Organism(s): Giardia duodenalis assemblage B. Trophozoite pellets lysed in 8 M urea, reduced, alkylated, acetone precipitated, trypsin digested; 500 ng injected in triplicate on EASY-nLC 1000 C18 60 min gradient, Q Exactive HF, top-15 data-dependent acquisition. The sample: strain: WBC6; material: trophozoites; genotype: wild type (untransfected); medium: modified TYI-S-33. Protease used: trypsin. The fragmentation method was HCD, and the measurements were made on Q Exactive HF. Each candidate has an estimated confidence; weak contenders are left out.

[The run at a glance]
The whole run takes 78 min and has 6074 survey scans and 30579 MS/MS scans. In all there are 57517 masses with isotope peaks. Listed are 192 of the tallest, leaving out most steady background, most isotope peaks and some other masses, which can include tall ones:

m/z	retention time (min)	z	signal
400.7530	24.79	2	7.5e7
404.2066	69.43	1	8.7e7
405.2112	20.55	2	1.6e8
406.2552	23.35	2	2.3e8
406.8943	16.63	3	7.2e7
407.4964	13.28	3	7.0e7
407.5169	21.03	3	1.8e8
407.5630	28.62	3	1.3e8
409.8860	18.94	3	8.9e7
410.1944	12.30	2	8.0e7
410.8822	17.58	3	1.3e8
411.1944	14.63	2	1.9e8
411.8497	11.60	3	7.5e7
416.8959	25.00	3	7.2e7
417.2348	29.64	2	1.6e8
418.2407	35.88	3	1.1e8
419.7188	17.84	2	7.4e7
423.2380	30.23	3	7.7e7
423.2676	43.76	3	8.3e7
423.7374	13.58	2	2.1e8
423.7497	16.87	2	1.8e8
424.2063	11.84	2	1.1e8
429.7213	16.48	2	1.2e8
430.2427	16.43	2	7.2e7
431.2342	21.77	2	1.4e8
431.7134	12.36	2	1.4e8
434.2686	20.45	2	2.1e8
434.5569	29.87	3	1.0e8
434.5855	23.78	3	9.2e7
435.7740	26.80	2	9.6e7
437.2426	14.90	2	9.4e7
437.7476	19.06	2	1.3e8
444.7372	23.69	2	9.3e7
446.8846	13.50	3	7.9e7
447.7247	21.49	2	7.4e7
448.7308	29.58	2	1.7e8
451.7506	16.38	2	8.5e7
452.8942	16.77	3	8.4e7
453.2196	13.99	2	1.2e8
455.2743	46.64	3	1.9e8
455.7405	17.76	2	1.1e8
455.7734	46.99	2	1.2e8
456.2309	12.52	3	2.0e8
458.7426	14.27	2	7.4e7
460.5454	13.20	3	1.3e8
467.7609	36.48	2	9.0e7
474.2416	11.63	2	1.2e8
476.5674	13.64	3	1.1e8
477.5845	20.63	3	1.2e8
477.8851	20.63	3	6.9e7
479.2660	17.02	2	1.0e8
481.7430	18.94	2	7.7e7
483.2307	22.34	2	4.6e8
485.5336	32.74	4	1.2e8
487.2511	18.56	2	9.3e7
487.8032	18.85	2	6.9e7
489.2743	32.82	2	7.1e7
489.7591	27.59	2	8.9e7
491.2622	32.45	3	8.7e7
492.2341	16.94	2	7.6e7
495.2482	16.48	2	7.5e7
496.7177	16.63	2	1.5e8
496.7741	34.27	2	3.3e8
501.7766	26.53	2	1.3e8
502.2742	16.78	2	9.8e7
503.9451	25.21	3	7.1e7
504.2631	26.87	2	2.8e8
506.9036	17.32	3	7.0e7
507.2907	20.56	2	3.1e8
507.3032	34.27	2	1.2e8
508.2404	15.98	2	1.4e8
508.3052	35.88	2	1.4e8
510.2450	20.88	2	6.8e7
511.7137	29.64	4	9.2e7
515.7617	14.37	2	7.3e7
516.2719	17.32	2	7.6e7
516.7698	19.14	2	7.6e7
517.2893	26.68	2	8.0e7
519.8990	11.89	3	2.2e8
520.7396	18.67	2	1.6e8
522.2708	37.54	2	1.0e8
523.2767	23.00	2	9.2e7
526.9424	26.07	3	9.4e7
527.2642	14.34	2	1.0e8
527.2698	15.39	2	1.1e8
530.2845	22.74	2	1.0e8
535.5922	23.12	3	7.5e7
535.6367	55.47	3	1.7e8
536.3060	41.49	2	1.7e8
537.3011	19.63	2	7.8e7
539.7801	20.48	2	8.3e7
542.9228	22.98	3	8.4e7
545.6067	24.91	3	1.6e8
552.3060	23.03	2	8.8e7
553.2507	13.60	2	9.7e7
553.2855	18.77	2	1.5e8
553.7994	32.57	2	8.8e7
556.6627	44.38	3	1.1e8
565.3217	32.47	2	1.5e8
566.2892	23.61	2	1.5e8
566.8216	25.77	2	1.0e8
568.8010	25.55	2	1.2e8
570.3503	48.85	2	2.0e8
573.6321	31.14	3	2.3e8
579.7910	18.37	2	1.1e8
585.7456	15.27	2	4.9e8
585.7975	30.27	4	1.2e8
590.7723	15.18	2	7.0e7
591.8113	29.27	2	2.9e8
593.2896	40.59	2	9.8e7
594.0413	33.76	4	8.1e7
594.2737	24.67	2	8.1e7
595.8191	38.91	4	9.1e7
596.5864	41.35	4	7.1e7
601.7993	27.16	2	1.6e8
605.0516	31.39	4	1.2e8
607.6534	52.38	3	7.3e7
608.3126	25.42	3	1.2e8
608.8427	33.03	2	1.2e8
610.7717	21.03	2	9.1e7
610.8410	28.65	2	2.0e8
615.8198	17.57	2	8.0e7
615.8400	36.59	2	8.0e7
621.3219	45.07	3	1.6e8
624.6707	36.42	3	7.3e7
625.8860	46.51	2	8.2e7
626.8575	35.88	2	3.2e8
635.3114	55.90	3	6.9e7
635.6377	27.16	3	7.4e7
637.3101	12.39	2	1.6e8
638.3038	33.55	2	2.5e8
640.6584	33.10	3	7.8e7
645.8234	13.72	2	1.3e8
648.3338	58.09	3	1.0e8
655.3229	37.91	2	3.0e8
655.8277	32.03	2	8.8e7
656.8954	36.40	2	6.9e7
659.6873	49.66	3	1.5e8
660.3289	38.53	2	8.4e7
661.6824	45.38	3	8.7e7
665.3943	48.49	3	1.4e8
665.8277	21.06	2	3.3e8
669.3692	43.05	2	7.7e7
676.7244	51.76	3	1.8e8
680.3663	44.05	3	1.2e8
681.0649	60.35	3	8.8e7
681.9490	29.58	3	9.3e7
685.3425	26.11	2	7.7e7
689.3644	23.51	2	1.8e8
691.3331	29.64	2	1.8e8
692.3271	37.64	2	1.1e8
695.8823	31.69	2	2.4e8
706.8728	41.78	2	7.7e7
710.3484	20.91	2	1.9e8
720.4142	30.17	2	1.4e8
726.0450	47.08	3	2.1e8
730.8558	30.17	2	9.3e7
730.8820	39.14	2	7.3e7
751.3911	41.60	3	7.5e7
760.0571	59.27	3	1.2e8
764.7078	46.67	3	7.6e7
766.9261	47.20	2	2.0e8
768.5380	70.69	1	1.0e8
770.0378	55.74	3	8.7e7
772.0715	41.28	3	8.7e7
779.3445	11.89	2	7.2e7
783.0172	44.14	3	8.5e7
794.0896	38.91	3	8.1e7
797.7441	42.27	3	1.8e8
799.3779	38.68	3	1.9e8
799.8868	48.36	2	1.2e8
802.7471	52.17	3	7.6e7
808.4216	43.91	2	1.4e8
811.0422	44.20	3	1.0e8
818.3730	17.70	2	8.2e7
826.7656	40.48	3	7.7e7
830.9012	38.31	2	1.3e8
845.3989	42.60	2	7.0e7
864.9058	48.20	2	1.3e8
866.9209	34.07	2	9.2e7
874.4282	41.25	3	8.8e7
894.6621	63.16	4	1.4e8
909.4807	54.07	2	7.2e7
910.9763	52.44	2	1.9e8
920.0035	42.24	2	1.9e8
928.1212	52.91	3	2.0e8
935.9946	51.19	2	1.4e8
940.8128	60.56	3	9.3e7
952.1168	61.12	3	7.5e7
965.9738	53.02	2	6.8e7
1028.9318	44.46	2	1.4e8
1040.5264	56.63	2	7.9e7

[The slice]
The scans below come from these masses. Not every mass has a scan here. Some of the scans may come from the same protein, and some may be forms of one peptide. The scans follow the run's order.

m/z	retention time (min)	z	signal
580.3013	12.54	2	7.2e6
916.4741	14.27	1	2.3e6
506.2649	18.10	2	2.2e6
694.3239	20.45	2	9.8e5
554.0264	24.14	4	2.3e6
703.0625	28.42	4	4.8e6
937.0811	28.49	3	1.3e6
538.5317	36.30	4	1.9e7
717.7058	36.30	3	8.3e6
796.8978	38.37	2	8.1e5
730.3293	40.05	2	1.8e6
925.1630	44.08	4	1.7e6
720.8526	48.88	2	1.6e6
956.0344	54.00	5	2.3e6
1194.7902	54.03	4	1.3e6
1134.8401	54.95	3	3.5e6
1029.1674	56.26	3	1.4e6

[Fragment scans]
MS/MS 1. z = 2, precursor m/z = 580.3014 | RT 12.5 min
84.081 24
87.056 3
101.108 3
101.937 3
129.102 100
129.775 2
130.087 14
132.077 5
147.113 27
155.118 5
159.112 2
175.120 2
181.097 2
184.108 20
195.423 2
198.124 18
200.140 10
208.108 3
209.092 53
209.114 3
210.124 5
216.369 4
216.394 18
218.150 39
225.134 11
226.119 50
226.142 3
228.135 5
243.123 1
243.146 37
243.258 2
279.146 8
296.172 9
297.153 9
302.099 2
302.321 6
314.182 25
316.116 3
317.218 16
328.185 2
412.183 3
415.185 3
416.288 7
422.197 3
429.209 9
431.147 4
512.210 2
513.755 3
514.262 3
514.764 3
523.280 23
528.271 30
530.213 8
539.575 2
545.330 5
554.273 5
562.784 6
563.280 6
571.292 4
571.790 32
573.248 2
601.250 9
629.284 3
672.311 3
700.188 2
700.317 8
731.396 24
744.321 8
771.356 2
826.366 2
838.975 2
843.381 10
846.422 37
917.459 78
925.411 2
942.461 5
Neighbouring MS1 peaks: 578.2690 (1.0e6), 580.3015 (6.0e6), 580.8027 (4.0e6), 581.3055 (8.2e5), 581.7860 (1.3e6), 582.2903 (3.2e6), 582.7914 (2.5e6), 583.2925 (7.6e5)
Rank 1: NKADGEEVVAK
Match confidence: high
Ion assignments: y1-H2O at 129.102, y9 at 917.459, b2-NH3 at 226.119, y2 at 218.150, y8 at 846.422, b2 at 243.146, p-NH3^2+ at 571.790, y1 at 147.113, b3 at 314.182, K-NH3 immonium at 84.081, y7 at 731.396, y10^2+ at 523.280, y3 at 317.218, y1-NH3 at 130.087, b2-H2O at 225.134, b8 at 843.381, y2-H2O at 200.140, b3-H2O at 296.172, b3-NH3 at 297.153, b4 at 429.209, b7 at 744.321, y4 at 416.288, y5 at 545.330, b9 at 942.461, p-H2O^2+ at 571.292, K immonium at 101.108, internal GEEV at 415.185, b8^2+ at 422.197, b4-NH3 at 412.183, y10-NH3^2+ at 514.764, internal GEE at 316.116, a1 at 87.056, internal DGE at 302.099, b8-NH3 at 826.366, internal EVV at 328.185

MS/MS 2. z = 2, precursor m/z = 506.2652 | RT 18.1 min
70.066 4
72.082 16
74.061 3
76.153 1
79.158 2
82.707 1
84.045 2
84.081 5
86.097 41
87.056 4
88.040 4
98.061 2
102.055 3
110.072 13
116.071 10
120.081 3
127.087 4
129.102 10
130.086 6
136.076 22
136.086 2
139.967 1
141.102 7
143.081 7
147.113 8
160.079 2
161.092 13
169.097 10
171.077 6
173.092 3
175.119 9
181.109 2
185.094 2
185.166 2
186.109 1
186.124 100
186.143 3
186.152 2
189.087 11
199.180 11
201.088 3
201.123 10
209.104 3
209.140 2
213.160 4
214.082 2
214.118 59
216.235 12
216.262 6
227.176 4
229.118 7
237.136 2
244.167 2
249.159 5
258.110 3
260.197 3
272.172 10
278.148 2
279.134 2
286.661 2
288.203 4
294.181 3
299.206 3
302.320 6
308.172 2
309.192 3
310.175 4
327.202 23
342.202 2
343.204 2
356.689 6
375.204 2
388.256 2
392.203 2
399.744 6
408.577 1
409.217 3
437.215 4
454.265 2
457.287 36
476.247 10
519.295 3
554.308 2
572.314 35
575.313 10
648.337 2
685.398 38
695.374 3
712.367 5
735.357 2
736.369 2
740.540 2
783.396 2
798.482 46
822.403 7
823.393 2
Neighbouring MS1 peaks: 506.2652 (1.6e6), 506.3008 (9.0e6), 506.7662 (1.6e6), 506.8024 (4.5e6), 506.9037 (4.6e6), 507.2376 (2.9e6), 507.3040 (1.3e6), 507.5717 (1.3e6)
Rank 1: DLAHVTAER
Match confidence: high
Ion assignments: L/I immonium at 86.097, V immonium at 72.082, H immonium at 110.072, a2 at 201.123, y5 at 575.313, y4 at 476.247, y1 at 175.119, b2 at 229.118, y6^2+ at 356.689, y6 at 712.367, a1 at 88.040, b4 at 437.215, E immonium at 102.055, a4 at 409.217, T immonium at 74.061, y7^2+ at 392.203, E-H2O immonium at 84.045, y3 at 375.204, y7 at 783.396
Probably co-isolated: STSSEMGALK/2 at m/z 505.75, with y1 at 147.113, b2 at 189.087, y2 at 260.197, y4 at 388.256, y5 at 519.295, y6 at 648.337, y8 at 822.403

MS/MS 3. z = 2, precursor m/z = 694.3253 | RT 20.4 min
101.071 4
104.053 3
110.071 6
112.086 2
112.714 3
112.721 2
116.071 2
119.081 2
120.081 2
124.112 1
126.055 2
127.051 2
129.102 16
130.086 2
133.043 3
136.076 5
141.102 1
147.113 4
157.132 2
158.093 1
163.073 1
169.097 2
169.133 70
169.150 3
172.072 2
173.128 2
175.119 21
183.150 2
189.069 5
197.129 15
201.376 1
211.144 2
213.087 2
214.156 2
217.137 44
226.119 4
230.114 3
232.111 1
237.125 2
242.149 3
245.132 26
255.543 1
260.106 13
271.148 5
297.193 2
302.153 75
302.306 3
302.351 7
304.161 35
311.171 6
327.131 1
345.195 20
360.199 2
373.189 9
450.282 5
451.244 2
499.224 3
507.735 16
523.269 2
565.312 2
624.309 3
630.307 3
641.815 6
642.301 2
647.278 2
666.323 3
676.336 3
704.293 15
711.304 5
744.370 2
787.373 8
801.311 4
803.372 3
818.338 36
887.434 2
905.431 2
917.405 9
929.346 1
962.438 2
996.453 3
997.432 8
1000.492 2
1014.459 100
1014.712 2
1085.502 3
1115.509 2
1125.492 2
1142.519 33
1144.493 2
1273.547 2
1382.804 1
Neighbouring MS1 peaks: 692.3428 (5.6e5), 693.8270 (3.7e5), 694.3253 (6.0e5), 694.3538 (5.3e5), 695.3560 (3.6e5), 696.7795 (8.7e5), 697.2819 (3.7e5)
Rank 1: LMGAPVNGNNDER as its M+1 isotope
Match confidence: high
Ion assignments: y9 at 1014.459, b3 at 302.153, internal PV-CO at 169.133, a2 at 217.137, y7 at 818.338, y2 at 304.161, y11 at 1142.519, b2 at 245.132, y1 at 175.119, a4 at 345.195, y9^2+ at 507.735, y6 at 704.293, internal PV at 197.129, internal MGA at 260.106, y8 at 917.405, b4 at 373.189, y9-NH3 at 997.432, internal PVN at 311.171, internal MG at 189.069, internal GAP at 226.119, y7-NH3 at 801.311, M immonium at 104.053, y10 at 1085.502, y9-H2O at 996.453, b7-NH3 at 666.323, y9-NH3^2+ at 499.224, y12 at 1273.547, y5 at 647.278, y11-NH3 at 1125.492, internal NG at 172.072, internal AP at 169.097, R-NH3 immonium at 112.086, internal AP-CO at 141.102, y1-NH3 at 158.093

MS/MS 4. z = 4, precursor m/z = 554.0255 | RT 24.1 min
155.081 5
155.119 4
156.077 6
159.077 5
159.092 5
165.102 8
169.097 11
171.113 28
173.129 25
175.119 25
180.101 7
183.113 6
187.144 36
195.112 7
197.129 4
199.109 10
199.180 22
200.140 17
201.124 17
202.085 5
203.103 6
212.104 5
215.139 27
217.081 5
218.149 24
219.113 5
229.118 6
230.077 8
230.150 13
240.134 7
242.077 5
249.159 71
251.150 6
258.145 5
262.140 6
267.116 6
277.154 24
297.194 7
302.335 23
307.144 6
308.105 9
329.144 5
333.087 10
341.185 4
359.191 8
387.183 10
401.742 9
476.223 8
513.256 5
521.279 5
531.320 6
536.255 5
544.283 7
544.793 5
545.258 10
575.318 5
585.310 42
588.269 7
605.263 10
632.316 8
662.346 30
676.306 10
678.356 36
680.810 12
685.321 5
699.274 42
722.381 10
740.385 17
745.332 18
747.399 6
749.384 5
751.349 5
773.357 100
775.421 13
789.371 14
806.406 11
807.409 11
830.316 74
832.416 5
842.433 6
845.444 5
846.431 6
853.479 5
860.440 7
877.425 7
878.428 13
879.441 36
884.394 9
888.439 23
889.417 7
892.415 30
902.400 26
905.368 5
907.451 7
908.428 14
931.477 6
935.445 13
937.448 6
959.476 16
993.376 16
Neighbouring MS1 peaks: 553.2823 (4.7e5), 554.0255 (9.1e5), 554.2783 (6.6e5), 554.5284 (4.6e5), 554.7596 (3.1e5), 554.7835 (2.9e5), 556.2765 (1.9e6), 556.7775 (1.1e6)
Rank 1: TPAKPSASINDTKEPAERWD
Match confidence: fairly high
Ion assignments: y6 at 773.357, a2 at 171.113, y7 at 902.400, b8 at 740.385, y16^2+ at 908.428, y11^2+ at 680.810, y4 at 605.263, y6^2+ at 387.183, b2 at 199.109, y5 at 676.306, b8-H2O at 722.381, y7-H2O at 884.394, internal TKE at 359.191, y3 at 476.223, b17-H2O^2+ at 860.440, internal PAK at 297.194, W immonium at 159.092, b9 at 853.479

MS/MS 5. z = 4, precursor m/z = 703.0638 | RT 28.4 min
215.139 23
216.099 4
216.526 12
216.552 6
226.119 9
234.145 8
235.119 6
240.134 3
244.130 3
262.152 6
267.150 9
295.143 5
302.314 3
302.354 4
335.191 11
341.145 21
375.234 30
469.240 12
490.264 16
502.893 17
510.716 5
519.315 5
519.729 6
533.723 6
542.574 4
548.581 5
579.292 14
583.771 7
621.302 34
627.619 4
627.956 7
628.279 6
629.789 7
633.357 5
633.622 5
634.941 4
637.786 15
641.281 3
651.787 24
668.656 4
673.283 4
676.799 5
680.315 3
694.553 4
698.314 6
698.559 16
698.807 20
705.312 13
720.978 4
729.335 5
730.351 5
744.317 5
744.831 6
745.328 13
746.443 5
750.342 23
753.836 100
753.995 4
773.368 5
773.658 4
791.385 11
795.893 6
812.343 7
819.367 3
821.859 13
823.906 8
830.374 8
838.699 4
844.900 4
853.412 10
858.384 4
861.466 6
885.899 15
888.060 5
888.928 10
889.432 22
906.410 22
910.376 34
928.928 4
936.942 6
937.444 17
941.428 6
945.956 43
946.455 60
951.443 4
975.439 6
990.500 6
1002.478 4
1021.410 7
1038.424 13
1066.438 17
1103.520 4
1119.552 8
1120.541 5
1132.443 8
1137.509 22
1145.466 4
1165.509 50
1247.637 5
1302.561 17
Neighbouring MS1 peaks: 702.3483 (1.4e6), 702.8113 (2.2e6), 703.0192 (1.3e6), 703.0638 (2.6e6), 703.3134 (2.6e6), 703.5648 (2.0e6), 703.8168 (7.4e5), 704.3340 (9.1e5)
Rank 1: FFQRPDDC(+57.02)VHPGADKQC(+57.02)EMDLSR as its M+1 isotope
Match confidence: high
Ion assignments: y13^2+ at 753.836, b9 at 1165.509, y5 at 621.302, y7 at 910.376, y3 at 375.234, b10^2+ at 651.787, y6 at 750.342, a9 at 1137.509, b7 at 906.410, internal PGAD at 341.145, p-NH3^4+ 13C at 698.807, b10 at 1302.561, b8 at 1066.438, y13^3+ at 502.893, y4 at 490.264, p-NH3^4+ at 698.559, b15^2+ at 885.899, y13-NH3^2+ at 745.328, y12^2+ at 705.312, b14^2+ at 821.859, y8 at 1038.424, internal PGADK at 469.240, b6 at 791.385, internal PGA at 226.119, a2 at 267.150, y9^2+ at 583.771, y8-NH3 at 1021.410, y2 at 262.152, y13-H2O^2+ at 744.831, b16-NH3^2+ at 941.428, b8^2+ at 533.723, p-H2O^4+ at 698.314, internal HP at 235.119, y8-H2O^2+ at 510.716, y11^2+ at 676.799, b2 at 295.143, b6-H2O at 773.368, y14^3+ at 548.581, b16^3+ at 633.622, y17^3+ at 673.283, b19^3+ at 773.658, y21^3+ at 838.699, y16^3+ at 634.941, internal DK at 244.130, y10^2+ at 641.281

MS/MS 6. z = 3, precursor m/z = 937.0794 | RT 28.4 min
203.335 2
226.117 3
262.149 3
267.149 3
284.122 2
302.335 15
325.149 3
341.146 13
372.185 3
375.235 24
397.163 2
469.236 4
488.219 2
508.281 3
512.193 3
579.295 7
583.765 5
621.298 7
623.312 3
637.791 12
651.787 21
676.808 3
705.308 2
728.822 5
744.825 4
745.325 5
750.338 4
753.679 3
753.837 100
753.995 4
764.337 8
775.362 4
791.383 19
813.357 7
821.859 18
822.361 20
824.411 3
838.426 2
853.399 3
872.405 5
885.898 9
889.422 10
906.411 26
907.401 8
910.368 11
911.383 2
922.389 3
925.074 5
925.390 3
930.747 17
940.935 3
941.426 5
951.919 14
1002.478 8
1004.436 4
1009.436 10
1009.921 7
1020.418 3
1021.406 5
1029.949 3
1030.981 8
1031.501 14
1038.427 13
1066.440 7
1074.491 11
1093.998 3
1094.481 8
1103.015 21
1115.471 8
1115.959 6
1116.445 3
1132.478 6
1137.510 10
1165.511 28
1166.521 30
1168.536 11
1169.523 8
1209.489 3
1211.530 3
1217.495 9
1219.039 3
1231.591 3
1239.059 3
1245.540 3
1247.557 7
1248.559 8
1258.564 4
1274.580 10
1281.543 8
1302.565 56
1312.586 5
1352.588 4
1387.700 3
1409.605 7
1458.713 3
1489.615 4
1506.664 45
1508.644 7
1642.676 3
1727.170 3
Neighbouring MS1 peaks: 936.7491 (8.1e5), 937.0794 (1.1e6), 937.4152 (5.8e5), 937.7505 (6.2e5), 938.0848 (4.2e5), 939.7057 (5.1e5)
Rank 1: FFQRPDDC(+57.02)VHPGADKQC(+57.02)EMDLSR as its M+1 isotope
Match confidence: high
Ion assignments: y13^2+ at 753.837, b10 at 1302.565, y13 at 1506.664, y9 at 1166.521, b9 at 1165.511, b7 at 906.411, y3 at 375.235, b10^2+ at 651.787, y14^2+ at 822.361, b6 at 791.383, b14^2+ at 821.859, p-H2O^3+ at 930.747, y16^2+ at 951.919, y8 at 1038.427, internal PGAD at 341.146, y7 at 910.368, a9 at 1137.510, y17^2+ at 1009.436, b15^2+ at 885.898, b20^2+ at 1217.495, y21-H2O^2+ at 1248.559, b18^2+ at 1094.481, b13^2+ at 764.337, y10 at 1281.543, y19^2+ at 1115.471, y12 at 1409.605, b14-NH3^2+ at 813.357, b8 at 1066.440, y5 at 621.298, b4 at 579.295, y13-NH3^2+ at 745.325, y9^2+ at 583.765, y8-NH3 at 1021.406, b12^2+ at 728.822, b16-NH3^2+ at 941.426, internal PGADK at 469.236, y6 at 750.338, y13-H2O^2+ at 744.825, y11 at 1352.588, y13-NH3 at 1489.615, b17^2+ at 1029.949, a2 at 267.149, y8-H2O at 1020.418, internal PGA at 226.117, b16-H2O^2+ at 940.935, internal DKQ at 372.185, y11^2+ at 676.808, y2 at 262.149, b14 at 1642.676, internal DC(+57.02)VH at 512.193, y12^2+ at 705.308, internal C(+57.02)VH at 397.163

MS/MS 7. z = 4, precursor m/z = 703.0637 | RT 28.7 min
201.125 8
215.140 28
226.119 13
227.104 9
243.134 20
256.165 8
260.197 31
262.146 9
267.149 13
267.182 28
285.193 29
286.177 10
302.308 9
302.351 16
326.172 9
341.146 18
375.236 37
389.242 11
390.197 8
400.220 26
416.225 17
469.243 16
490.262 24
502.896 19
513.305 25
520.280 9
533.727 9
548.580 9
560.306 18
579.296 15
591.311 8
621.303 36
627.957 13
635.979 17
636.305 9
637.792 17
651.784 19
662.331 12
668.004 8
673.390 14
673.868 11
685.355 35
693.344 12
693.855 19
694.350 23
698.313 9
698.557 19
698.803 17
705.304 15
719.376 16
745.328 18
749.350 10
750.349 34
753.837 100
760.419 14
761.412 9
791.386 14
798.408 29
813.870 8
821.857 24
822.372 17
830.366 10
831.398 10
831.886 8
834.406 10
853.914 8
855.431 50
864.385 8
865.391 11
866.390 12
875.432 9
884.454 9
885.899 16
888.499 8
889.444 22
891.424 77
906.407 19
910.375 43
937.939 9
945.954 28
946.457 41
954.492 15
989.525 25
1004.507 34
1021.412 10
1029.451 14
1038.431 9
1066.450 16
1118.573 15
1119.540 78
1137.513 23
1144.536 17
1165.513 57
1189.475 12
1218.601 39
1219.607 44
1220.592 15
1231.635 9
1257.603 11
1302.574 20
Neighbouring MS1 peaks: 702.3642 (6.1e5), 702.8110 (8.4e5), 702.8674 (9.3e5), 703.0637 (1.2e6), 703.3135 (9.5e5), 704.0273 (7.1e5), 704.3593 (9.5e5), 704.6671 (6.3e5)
Rank 1: FFQRPDDC(+57.02)VHPGADKQC(+57.02)EMDLSR as its M+1 isotope
Match confidence: high
Ion assignments: y13^2+ at 753.837, b9 at 1165.513, y7 at 910.375, y3 at 375.236, y5 at 621.303, y6 at 750.349, y4 at 490.262, b14^2+ at 821.857, a9 at 1137.513, b10 at 1302.574, p-NH3^4+ at 698.557, b10^2+ at 651.784, b7 at 906.407, y13^3+ at 502.896, internal PGAD at 341.146, y13-NH3^2+ at 745.328, p-NH3^4+ 13C at 698.803, y14^2+ at 822.372, b8 at 1066.450, internal PGADK at 469.243, b15^2+ at 885.899, y12^2+ at 705.304, b4 at 579.296, b6 at 791.386, a2 at 267.149, internal PGA at 226.119, y8-NH3 at 1021.412, b8^2+ at 533.727, y14^3+ at 548.580, y8 at 1038.431, p-H2O^4+ at 698.313, y2 at 262.146

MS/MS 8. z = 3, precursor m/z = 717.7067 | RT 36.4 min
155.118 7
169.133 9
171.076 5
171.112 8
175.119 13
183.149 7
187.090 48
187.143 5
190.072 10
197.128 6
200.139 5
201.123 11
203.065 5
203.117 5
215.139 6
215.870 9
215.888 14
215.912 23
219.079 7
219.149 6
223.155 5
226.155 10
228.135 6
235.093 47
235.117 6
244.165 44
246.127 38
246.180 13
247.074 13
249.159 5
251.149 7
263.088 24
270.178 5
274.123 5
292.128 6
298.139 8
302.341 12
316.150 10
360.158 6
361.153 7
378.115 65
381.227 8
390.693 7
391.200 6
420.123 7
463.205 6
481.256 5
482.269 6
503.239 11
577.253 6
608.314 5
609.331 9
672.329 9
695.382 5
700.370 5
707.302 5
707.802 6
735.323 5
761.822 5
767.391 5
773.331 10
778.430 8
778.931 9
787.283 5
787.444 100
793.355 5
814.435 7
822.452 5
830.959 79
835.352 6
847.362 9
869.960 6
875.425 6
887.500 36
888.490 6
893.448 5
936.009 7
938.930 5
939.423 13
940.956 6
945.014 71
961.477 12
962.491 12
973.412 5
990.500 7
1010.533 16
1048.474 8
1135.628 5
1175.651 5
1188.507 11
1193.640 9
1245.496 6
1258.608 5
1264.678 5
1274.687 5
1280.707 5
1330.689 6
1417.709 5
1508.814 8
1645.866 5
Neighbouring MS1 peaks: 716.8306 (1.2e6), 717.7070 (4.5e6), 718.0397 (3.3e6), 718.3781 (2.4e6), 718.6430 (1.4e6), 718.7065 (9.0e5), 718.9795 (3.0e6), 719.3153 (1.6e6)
Rank 1: MMDLSPANRPTAASLLTHPK
Match confidence: fairly high
Ion assignments: y15^2+ at 787.444, y16^2+ at 830.959, y18^2+ at 945.014, b3 at 378.115, a2 at 235.093, y2 at 244.165, y17^2+ at 887.500, b2 at 263.088, y19^2+ at 1010.533, internal MD at 247.074, internal LS at 201.123, y2-H2O at 226.155, internal DLS at 316.150, y15-NH3^2+ at 778.931, y3 at 381.227, internal DLS-H2O at 298.139, y15-H2O^2+ at 778.430, internal MD-CO at 219.079, y18-H2O^2+ at 936.009, internal LT-H2O at 197.128, internal LT at 215.139, internal MDL at 360.158, internal HP at 235.117, y4 at 482.269, y16-NH3^2+ at 822.452, internal LT-CO at 187.143

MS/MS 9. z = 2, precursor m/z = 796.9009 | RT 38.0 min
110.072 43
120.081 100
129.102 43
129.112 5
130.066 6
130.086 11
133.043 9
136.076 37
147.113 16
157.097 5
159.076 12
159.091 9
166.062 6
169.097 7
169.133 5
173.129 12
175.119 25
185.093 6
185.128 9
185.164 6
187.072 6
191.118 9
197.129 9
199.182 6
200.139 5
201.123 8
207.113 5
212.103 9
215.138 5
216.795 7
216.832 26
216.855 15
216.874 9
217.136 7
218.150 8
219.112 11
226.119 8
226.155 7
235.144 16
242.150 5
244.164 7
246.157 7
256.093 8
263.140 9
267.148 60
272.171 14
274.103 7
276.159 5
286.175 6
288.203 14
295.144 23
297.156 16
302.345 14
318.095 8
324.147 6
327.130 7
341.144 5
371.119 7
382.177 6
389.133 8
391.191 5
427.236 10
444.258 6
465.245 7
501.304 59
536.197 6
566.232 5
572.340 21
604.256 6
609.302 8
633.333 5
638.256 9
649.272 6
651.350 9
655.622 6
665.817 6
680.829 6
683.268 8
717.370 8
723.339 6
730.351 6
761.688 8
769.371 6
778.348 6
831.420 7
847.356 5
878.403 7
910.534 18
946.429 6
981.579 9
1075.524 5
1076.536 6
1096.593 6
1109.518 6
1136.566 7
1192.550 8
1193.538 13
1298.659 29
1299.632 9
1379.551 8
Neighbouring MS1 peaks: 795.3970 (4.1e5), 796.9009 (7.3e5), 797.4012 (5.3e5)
Rank 1: FFSDDALPQAPASVK
Match confidence: high
Ion assignments: F immonium at 120.081, a2 at 267.148, y5 at 501.304, y1-H2O at 129.102, y13 at 1298.659, b2 at 295.144, y6 at 572.340, y9 at 910.534, internal PQA at 297.156, y1 at 147.113, y1-NH3 at 130.086, y10 at 981.579, internal SDD at 318.095, internal SDDA at 389.133, b6 at 683.268, internal PQAPA at 465.245, b3 at 382.177, b7-H2O at 778.348, y11 at 1096.593

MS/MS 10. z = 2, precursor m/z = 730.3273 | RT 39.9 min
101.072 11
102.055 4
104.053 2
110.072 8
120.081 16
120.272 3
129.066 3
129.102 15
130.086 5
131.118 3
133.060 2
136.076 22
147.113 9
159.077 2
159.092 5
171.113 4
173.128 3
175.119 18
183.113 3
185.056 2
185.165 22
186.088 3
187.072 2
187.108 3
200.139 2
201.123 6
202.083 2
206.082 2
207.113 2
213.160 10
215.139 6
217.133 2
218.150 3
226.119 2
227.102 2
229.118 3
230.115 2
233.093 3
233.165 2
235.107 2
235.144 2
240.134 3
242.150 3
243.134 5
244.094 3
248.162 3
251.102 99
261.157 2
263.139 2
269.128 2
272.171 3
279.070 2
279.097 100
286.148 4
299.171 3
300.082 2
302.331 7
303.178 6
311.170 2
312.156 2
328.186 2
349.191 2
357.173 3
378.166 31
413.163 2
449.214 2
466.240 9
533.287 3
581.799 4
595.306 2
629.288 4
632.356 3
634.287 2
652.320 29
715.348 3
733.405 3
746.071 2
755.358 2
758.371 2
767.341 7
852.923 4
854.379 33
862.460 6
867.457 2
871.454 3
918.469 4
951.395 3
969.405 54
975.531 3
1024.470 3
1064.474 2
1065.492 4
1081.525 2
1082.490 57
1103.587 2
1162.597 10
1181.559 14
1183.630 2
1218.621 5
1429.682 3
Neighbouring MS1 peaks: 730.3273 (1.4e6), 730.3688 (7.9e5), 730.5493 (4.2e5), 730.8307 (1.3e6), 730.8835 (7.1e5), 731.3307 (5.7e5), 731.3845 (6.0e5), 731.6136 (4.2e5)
Rank 1: DYVLDSDWYQR
Match confidence: high
Ion assignments: b2 at 279.097, a2 at 251.102, y8 at 1082.490, y7 at 969.405, y6 at 854.379, b3 at 378.166, y4 at 652.320, internal VL-CO at 185.165, Y immonium at 136.076, y1 at 175.119, y9 at 1181.559, Q immonium at 101.072, internal VL at 213.160, y3 at 466.240, y5 at 767.341, y2 at 303.178, internal LD-CO at 201.123, W immonium at 159.092, y2-NH3 at 286.148, internal LD at 229.118, y7-H2O at 951.395, internal YV at 263.139, internal YV-CO at 235.144, internal VLD at 328.186, y8-H2O at 1064.474, y3-NH3 at 449.214
Probably co-isolated: IGQPFGDNALVMAK/2 at m/z 730.88, with y1 at 147.113, b2 at 171.113, y2 at 218.150, b3 at 299.171, y3 at 349.191, y9 at 918.469, y11 at 1162.597

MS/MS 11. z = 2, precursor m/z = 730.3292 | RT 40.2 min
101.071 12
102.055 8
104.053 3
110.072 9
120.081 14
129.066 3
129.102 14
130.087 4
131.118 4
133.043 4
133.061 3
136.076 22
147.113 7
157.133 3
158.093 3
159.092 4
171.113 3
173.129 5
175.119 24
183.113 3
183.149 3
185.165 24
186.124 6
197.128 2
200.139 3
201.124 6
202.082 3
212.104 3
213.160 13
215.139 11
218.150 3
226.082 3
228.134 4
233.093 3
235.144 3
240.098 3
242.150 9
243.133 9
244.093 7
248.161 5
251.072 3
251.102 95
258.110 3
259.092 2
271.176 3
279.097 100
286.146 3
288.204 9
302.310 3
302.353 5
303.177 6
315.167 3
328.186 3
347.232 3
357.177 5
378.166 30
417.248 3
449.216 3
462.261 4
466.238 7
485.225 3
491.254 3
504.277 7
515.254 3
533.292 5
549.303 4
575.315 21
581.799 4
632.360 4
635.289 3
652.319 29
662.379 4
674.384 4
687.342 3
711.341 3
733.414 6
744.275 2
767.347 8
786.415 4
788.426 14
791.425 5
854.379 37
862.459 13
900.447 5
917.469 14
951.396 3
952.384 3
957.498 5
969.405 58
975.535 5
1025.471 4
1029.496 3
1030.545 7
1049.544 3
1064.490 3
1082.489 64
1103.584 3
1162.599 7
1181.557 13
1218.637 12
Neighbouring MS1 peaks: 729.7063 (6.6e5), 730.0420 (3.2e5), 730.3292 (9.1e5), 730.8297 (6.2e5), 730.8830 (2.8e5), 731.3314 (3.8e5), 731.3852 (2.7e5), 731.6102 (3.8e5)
Same precursor as scan 10 and at about the same time. Recurring here: that scan's y2, y3, y4, y5, y6, y7, y8 and y9.
Rank 1: DYVLDSDWYQR
Match confidence: high
Ion assignments: b2 at 279.097, a2 at 251.102, y8 at 1082.489, y7 at 969.405, y6 at 854.379, b3 at 378.166, y4 at 652.319, internal VL-CO at 185.165, y1 at 175.119, Y immonium at 136.076, y9 at 1181.557, internal VL at 213.160, Q immonium at 101.071, y5 at 767.347, y3 at 466.238, y2 at 303.177, W immonium at 159.092, y1-NH3 at 158.093, internal VLD at 328.186, y3-NH3 at 449.216, y7-H2O at 951.396, y7-NH3 at 952.384, b4 at 491.254, y4-NH3 at 635.289

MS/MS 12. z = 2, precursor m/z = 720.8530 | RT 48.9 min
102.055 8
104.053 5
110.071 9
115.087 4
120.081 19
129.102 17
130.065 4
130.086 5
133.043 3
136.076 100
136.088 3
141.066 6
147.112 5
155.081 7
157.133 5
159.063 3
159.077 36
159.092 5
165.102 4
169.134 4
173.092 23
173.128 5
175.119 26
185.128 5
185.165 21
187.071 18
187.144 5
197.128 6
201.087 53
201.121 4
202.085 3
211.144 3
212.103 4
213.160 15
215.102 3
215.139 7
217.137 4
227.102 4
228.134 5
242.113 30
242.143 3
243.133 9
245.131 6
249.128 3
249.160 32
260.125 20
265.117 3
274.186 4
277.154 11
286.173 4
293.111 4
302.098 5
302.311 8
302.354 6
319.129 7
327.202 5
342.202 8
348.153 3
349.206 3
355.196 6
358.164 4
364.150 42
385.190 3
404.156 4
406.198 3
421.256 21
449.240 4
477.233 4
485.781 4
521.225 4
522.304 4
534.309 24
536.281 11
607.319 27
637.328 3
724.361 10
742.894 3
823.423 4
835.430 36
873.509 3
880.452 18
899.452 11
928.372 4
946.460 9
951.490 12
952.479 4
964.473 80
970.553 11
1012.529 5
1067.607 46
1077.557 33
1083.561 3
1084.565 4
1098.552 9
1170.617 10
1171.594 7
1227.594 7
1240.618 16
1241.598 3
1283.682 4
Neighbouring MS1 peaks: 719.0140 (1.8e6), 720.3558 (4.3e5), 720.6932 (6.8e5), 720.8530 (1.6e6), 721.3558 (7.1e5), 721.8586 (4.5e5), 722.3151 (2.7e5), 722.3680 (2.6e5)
Rank 1: AEYIEDIADFVR
Match confidence: high
Ion assignments: Y immonium at 136.076, y8 at 964.473, b2 at 201.087, b3 at 364.150, internal AD-CO at 159.077, y7 at 835.430, y9 at 1077.557, internal YI-CO at 249.160, y5 at 607.319, y1 at 175.119, a2 at 173.092, y3 at 421.256, F immonium at 120.081, internal AD at 187.071, y10 at 1240.618, y4 at 536.281, internal YI at 277.154, internal IE at 243.133, y8-H2O at 946.460, E immonium at 102.055, internal IE-CO at 215.139, internal IA at 185.128, internal IA-CO at 157.133, y2 at 274.186, internal EY at 293.111, internal YIED at 521.225, b4 at 477.233, a4 at 449.240, internal EY-CO at 265.117, internal EYI at 406.198

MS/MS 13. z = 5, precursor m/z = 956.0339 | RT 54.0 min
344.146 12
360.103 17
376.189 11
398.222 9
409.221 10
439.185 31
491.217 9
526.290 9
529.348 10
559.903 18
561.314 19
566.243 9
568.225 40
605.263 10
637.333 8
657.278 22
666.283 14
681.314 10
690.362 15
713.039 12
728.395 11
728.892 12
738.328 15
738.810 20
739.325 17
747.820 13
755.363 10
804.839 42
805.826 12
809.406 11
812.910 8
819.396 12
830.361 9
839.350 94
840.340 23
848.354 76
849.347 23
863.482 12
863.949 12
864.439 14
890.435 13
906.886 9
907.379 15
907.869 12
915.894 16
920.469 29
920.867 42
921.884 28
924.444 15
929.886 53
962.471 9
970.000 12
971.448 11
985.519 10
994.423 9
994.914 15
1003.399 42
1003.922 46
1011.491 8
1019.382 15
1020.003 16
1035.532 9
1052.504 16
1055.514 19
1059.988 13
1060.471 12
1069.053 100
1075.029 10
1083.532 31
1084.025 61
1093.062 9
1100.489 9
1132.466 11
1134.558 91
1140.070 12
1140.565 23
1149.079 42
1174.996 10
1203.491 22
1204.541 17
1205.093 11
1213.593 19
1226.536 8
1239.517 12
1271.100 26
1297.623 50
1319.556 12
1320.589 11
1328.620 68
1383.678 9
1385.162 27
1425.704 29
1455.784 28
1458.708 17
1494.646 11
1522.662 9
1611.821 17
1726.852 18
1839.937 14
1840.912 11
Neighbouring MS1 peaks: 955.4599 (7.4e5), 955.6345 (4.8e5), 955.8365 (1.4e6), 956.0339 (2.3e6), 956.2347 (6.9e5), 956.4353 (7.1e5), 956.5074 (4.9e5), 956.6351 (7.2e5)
Rank 1: IFHGYHTDEGSSYNSYFIDDEC(+57.02)PTVIDSVKYPFAEEWLSR as its M+2 isotope
Match confidence: high
Ion assignments: y18^2+ at 1069.053, b15-H2O^2+ at 839.350, y9 at 1134.558, b15^2+ at 848.354, y22^2+ at 1328.620, b16^2+ at 929.886, y10 at 1297.623, y19^2+ at 1149.079, b16-H2O^2+ at 920.867, b14^2+ at 804.839, y15^2+ at 920.469, y11 at 1425.704, y23^2+ at 1385.162, y21^2+ at 1271.100, y19-NH3^2+ at 1140.565, b12-H2O^2+ at 657.278, b13-H2O^2+ at 738.810, y4 at 561.314, y20^2+ at 1213.593, y14 at 1726.852, internal DDE at 360.103, y24^2+ at 1458.708, y13 at 1611.821, b17-NH3^2+ at 994.914, y5 at 690.362, y15 at 1839.937, b12^2+ at 666.283, b13^2+ at 747.820, y7 at 890.435, y18^3+ at 713.039, internal IDD at 344.146, y6 at 819.396, b21^2+ at 1239.517, y16^2+ at 970.000, y19-H2O^2+ at 1140.070, y20^3+ at 809.406, b8 at 971.448, b13 at 1494.646, y20-NH3^2+ at 1205.093, internal FID at 376.189, b6 at 755.363, b20^2+ at 1174.996, internal FIDD at 491.217, b17-H2O^2+ at 994.423, internal PTVID at 526.290, b9 at 1100.489, b3 at 398.222, b11-H2O at 1226.536

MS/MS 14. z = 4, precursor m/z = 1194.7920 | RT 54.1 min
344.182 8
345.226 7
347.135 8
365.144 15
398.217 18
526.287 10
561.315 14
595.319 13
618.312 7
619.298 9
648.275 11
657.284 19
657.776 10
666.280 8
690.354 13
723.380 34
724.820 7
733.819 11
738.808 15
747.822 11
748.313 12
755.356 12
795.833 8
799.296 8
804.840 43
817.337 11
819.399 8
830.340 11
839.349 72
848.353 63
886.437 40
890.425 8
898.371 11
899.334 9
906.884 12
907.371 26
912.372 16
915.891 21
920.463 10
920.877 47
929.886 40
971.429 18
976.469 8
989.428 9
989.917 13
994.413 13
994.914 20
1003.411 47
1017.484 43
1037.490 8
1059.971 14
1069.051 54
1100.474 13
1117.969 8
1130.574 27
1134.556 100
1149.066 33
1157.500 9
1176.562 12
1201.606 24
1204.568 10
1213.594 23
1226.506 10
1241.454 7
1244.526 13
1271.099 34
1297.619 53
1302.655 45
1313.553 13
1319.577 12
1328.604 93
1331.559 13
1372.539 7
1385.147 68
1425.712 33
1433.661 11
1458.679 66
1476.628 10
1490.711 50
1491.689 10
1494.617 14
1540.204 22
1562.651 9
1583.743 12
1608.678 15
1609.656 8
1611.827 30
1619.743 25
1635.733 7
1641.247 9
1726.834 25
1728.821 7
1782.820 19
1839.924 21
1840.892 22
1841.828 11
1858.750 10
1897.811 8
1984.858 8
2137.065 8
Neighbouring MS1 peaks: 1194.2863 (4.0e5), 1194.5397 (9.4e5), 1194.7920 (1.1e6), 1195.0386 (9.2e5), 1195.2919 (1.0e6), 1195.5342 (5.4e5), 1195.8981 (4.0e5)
Rank 1: IFHGYHTDEGSSYNSYFIDDEC(+57.02)PTVIDSVKYPFAEEWLSR as its M+2 isotope
Match confidence: high
Ion assignments: y9 at 1134.556, y22^2+ at 1328.604, b15-H2O^2+ at 839.349, y23^2+ at 1385.147, y24^2+ at 1458.679, b15^2+ at 848.353, y18^2+ at 1069.051, y10 at 1297.619, b16-H2O^2+ at 920.877, b17^2+ at 1003.411, b14^2+ at 804.840, b16^2+ at 929.886, y21^2+ at 1271.099, y19^2+ at 1149.066, y11 at 1425.712, y13 at 1611.827, y14 at 1726.834, y20^2+ at 1213.594, y25^2+ at 1540.204, y15 at 1839.924, b17-NH3^2+ at 994.914, b12-H2O^2+ at 657.284, b8 at 971.429, b3 at 398.217, b23^3+ at 912.372, b13-H2O^2+ at 738.808, internal SYN at 365.144, b14 at 1608.678, b13 at 1494.617, y4 at 561.315, b18^2+ at 1059.971, b17-H2O^2+ at 994.413, b9 at 1100.474, b11 at 1244.526, y5 at 690.354, b12 at 1331.559, b12-H2O at 1313.553, y26^2+ at 1583.743, b6 at 755.356, b13^2+ at 747.822, internal PTVID at 526.287, y20-H2O^2+ at 1204.568, y15^2+ at 920.463, b13-H2O at 1476.628, b11-H2O at 1226.506, b16 at 1858.750, b10 at 1157.500, internal SYN-H2O at 347.135, y7 at 890.425, y6 at 819.399, b12^2+ at 666.280, b14-H2O^2+ at 795.833, y8 at 1037.490, y18 at 2137.065, b5 at 618.312

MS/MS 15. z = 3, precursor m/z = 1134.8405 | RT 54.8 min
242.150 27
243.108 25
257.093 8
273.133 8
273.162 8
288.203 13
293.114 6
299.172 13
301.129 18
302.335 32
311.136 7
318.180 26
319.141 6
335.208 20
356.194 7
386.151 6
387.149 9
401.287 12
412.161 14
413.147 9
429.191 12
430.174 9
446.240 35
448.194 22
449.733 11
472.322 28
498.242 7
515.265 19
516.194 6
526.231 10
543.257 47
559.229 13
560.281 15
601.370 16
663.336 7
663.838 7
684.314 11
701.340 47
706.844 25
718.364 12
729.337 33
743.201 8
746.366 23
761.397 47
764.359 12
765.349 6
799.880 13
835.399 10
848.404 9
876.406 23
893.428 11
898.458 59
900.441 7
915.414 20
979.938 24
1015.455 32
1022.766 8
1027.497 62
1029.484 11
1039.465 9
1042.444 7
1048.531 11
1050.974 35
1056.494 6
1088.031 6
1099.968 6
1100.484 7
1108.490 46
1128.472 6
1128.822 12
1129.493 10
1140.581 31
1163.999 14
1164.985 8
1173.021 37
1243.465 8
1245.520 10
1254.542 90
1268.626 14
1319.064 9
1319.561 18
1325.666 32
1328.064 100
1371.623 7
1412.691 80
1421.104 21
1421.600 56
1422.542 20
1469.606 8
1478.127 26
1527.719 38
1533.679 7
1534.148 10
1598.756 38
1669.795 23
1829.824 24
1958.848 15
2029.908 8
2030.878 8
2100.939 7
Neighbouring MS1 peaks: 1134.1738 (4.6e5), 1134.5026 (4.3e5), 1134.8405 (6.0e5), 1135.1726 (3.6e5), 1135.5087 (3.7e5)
Rank 1: FGLQNWFYEDAAEC(+57.02)AADSGQIEHC(+57.02)EALLR as its M+2 isotope
Match confidence: high
Ion assignments: y23^2+ at 1328.064, y22^2+ at 1254.542, y12 at 1412.691, y8 at 1027.497, y7 at 898.458, y24^2+ 13C at 1421.600, b5-NH3 at 543.257, y6 at 761.397, y20^2+ at 1108.490, y14 at 1598.756, y13 at 1527.719, y21^2+ at 1173.021, y19^2+ at 1050.974, b4 at 446.240, b6-NH3 at 729.337, y18^2+ at 1015.455, y11 at 1325.666, y9 at 1140.581, y4 at 472.322, internal LQ at 242.150, y25^2+ at 1478.127, b3 at 318.180, internal QN at 243.108, y12^2+ at 706.844, y17^2+ at 979.938, y16 at 1829.824, b6 at 746.366, b7-NH3 at 876.406, y15 at 1669.795, internal NWF at 448.194, y24^2+ at 1421.104, y16^2+ at 915.414, y23-NH3^2+ at 1319.561, internal NW at 301.129, y5 at 601.370, y17 at 1958.848, b5 at 560.281, y21-H2O^2+ at 1163.999, y10 at 1268.626, y2 at 288.203, y14^2+ at 799.880, internal GLQ at 299.172, internal QNW at 429.191, y3 at 401.287, y13^2+ at 764.359, a6 at 718.364, b7 at 893.428, y7^2+ at 449.733, y22-H2O^2+ at 1245.520, y15^2+ at 835.399, y23-H2O^2+ at 1319.064, b8-NH3 at 1039.465, internal EDAA at 387.149, internal NW-CO at 273.133, y18 at 2029.908, y25-NH3^2+ at 1469.606, internal LQN at 356.194, y11^2+ 13C at 663.838, internal FY at 311.136, y11^2+ at 663.336, y19 at 2100.939, y20-NH3^2+ at 1099.968, internal YE at 293.114, b8 at 1056.494

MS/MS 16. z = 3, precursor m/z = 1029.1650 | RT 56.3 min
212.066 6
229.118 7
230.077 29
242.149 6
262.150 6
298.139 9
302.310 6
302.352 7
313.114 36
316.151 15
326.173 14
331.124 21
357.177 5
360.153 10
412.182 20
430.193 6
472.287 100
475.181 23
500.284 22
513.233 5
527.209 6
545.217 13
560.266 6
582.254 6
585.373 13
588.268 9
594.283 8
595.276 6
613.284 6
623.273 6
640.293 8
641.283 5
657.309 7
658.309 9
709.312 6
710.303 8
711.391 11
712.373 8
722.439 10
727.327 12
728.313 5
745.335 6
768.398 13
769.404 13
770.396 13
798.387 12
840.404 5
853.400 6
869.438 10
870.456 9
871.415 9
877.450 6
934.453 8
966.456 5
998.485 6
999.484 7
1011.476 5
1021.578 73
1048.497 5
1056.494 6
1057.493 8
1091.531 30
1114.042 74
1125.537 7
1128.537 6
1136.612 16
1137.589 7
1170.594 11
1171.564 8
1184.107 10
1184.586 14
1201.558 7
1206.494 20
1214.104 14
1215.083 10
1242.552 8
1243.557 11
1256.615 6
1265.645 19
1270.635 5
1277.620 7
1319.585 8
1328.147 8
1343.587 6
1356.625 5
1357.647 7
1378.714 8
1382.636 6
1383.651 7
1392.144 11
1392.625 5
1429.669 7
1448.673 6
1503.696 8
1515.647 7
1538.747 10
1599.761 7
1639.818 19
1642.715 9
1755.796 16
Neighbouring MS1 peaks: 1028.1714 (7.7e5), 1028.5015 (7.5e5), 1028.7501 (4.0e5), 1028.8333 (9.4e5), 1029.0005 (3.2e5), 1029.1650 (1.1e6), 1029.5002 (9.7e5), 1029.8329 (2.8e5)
Rank 1: NDTVDLSLPFDDITC(+57.02)IEDPTTHIPISR as its M+1 isotope
Match confidence: high
Ion assignments: y4 at 472.287, y19^2+ at 1114.042, y9 at 1021.578, b3-H2O at 313.114, b2 at 230.077, internal PFDD at 475.181, b3 at 331.124, b4-H2O at 412.182, y11 at 1265.645, y14 at 1639.818, y10 at 1136.612, internal DTV at 316.151, y21^2+ at 1214.104, y5 at 585.373, b5 at 545.217, b7-H2O at 727.327, y20^2+ at 1170.594, y6 at 722.439, y13 at 1538.747, internal PFD at 360.153, b6 at 658.309, internal DTV-H2O at 298.139, internal PFDDI at 588.268, y23^2+ at 1328.147, y12 at 1378.714, y16^2+ at 934.453, b6-H2O at 640.293, internal DL at 229.118, y18-H2O^2+ at 1056.494, b5-H2O at 527.209, b7 at 745.335, b2-H2O at 212.066, y2 at 262.150, b4 at 430.193, b7-NH3 at 728.313, y22^2+ at 1270.635, b6-NH3 at 641.283, b8-H2O at 840.404

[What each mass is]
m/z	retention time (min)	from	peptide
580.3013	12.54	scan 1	NKADGEEVVAK
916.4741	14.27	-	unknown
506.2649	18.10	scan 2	DLAHVTAER
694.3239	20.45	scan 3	LMGAPVNGNNDER as its M+1 isotope
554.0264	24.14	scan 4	TPAKPSASINDTKEPAERWD
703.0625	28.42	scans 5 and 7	FFQRPDDC(+57.02)VHPGADKQC(+57.02)EMDLSR as its M+1 isotope
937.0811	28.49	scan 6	FFQRPDDC(+57.02)VHPGADKQC(+57.02)EMDLSR as its M+1 isotope
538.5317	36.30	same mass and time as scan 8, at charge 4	MMDLSPANRPTAASLLTHPK
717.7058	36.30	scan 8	MMDLSPANRPTAASLLTHPK
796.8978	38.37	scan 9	FFSDDALPQAPASVK
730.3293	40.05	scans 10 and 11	DYVLDSDWYQR
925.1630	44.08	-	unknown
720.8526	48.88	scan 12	AEYIEDIADFVR
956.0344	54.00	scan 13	IFHGYHTDEGSSYNSYFIDDEC(+57.02)PTVIDSVKYPFAEEWLSR as its M+2 isotope
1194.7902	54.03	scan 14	IFHGYHTDEGSSYNSYFIDDEC(+57.02)PTVIDSVKYPFAEEWLSR as its M+2 isotope
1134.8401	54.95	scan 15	FGLQNWFYEDAAEC(+57.02)AADSGQIEHC(+57.02)EALLR as its M+2 isotope
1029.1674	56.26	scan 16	NDTVDLSLPFDDITC(+57.02)IEDPTTHIPISR as its M+1 isotope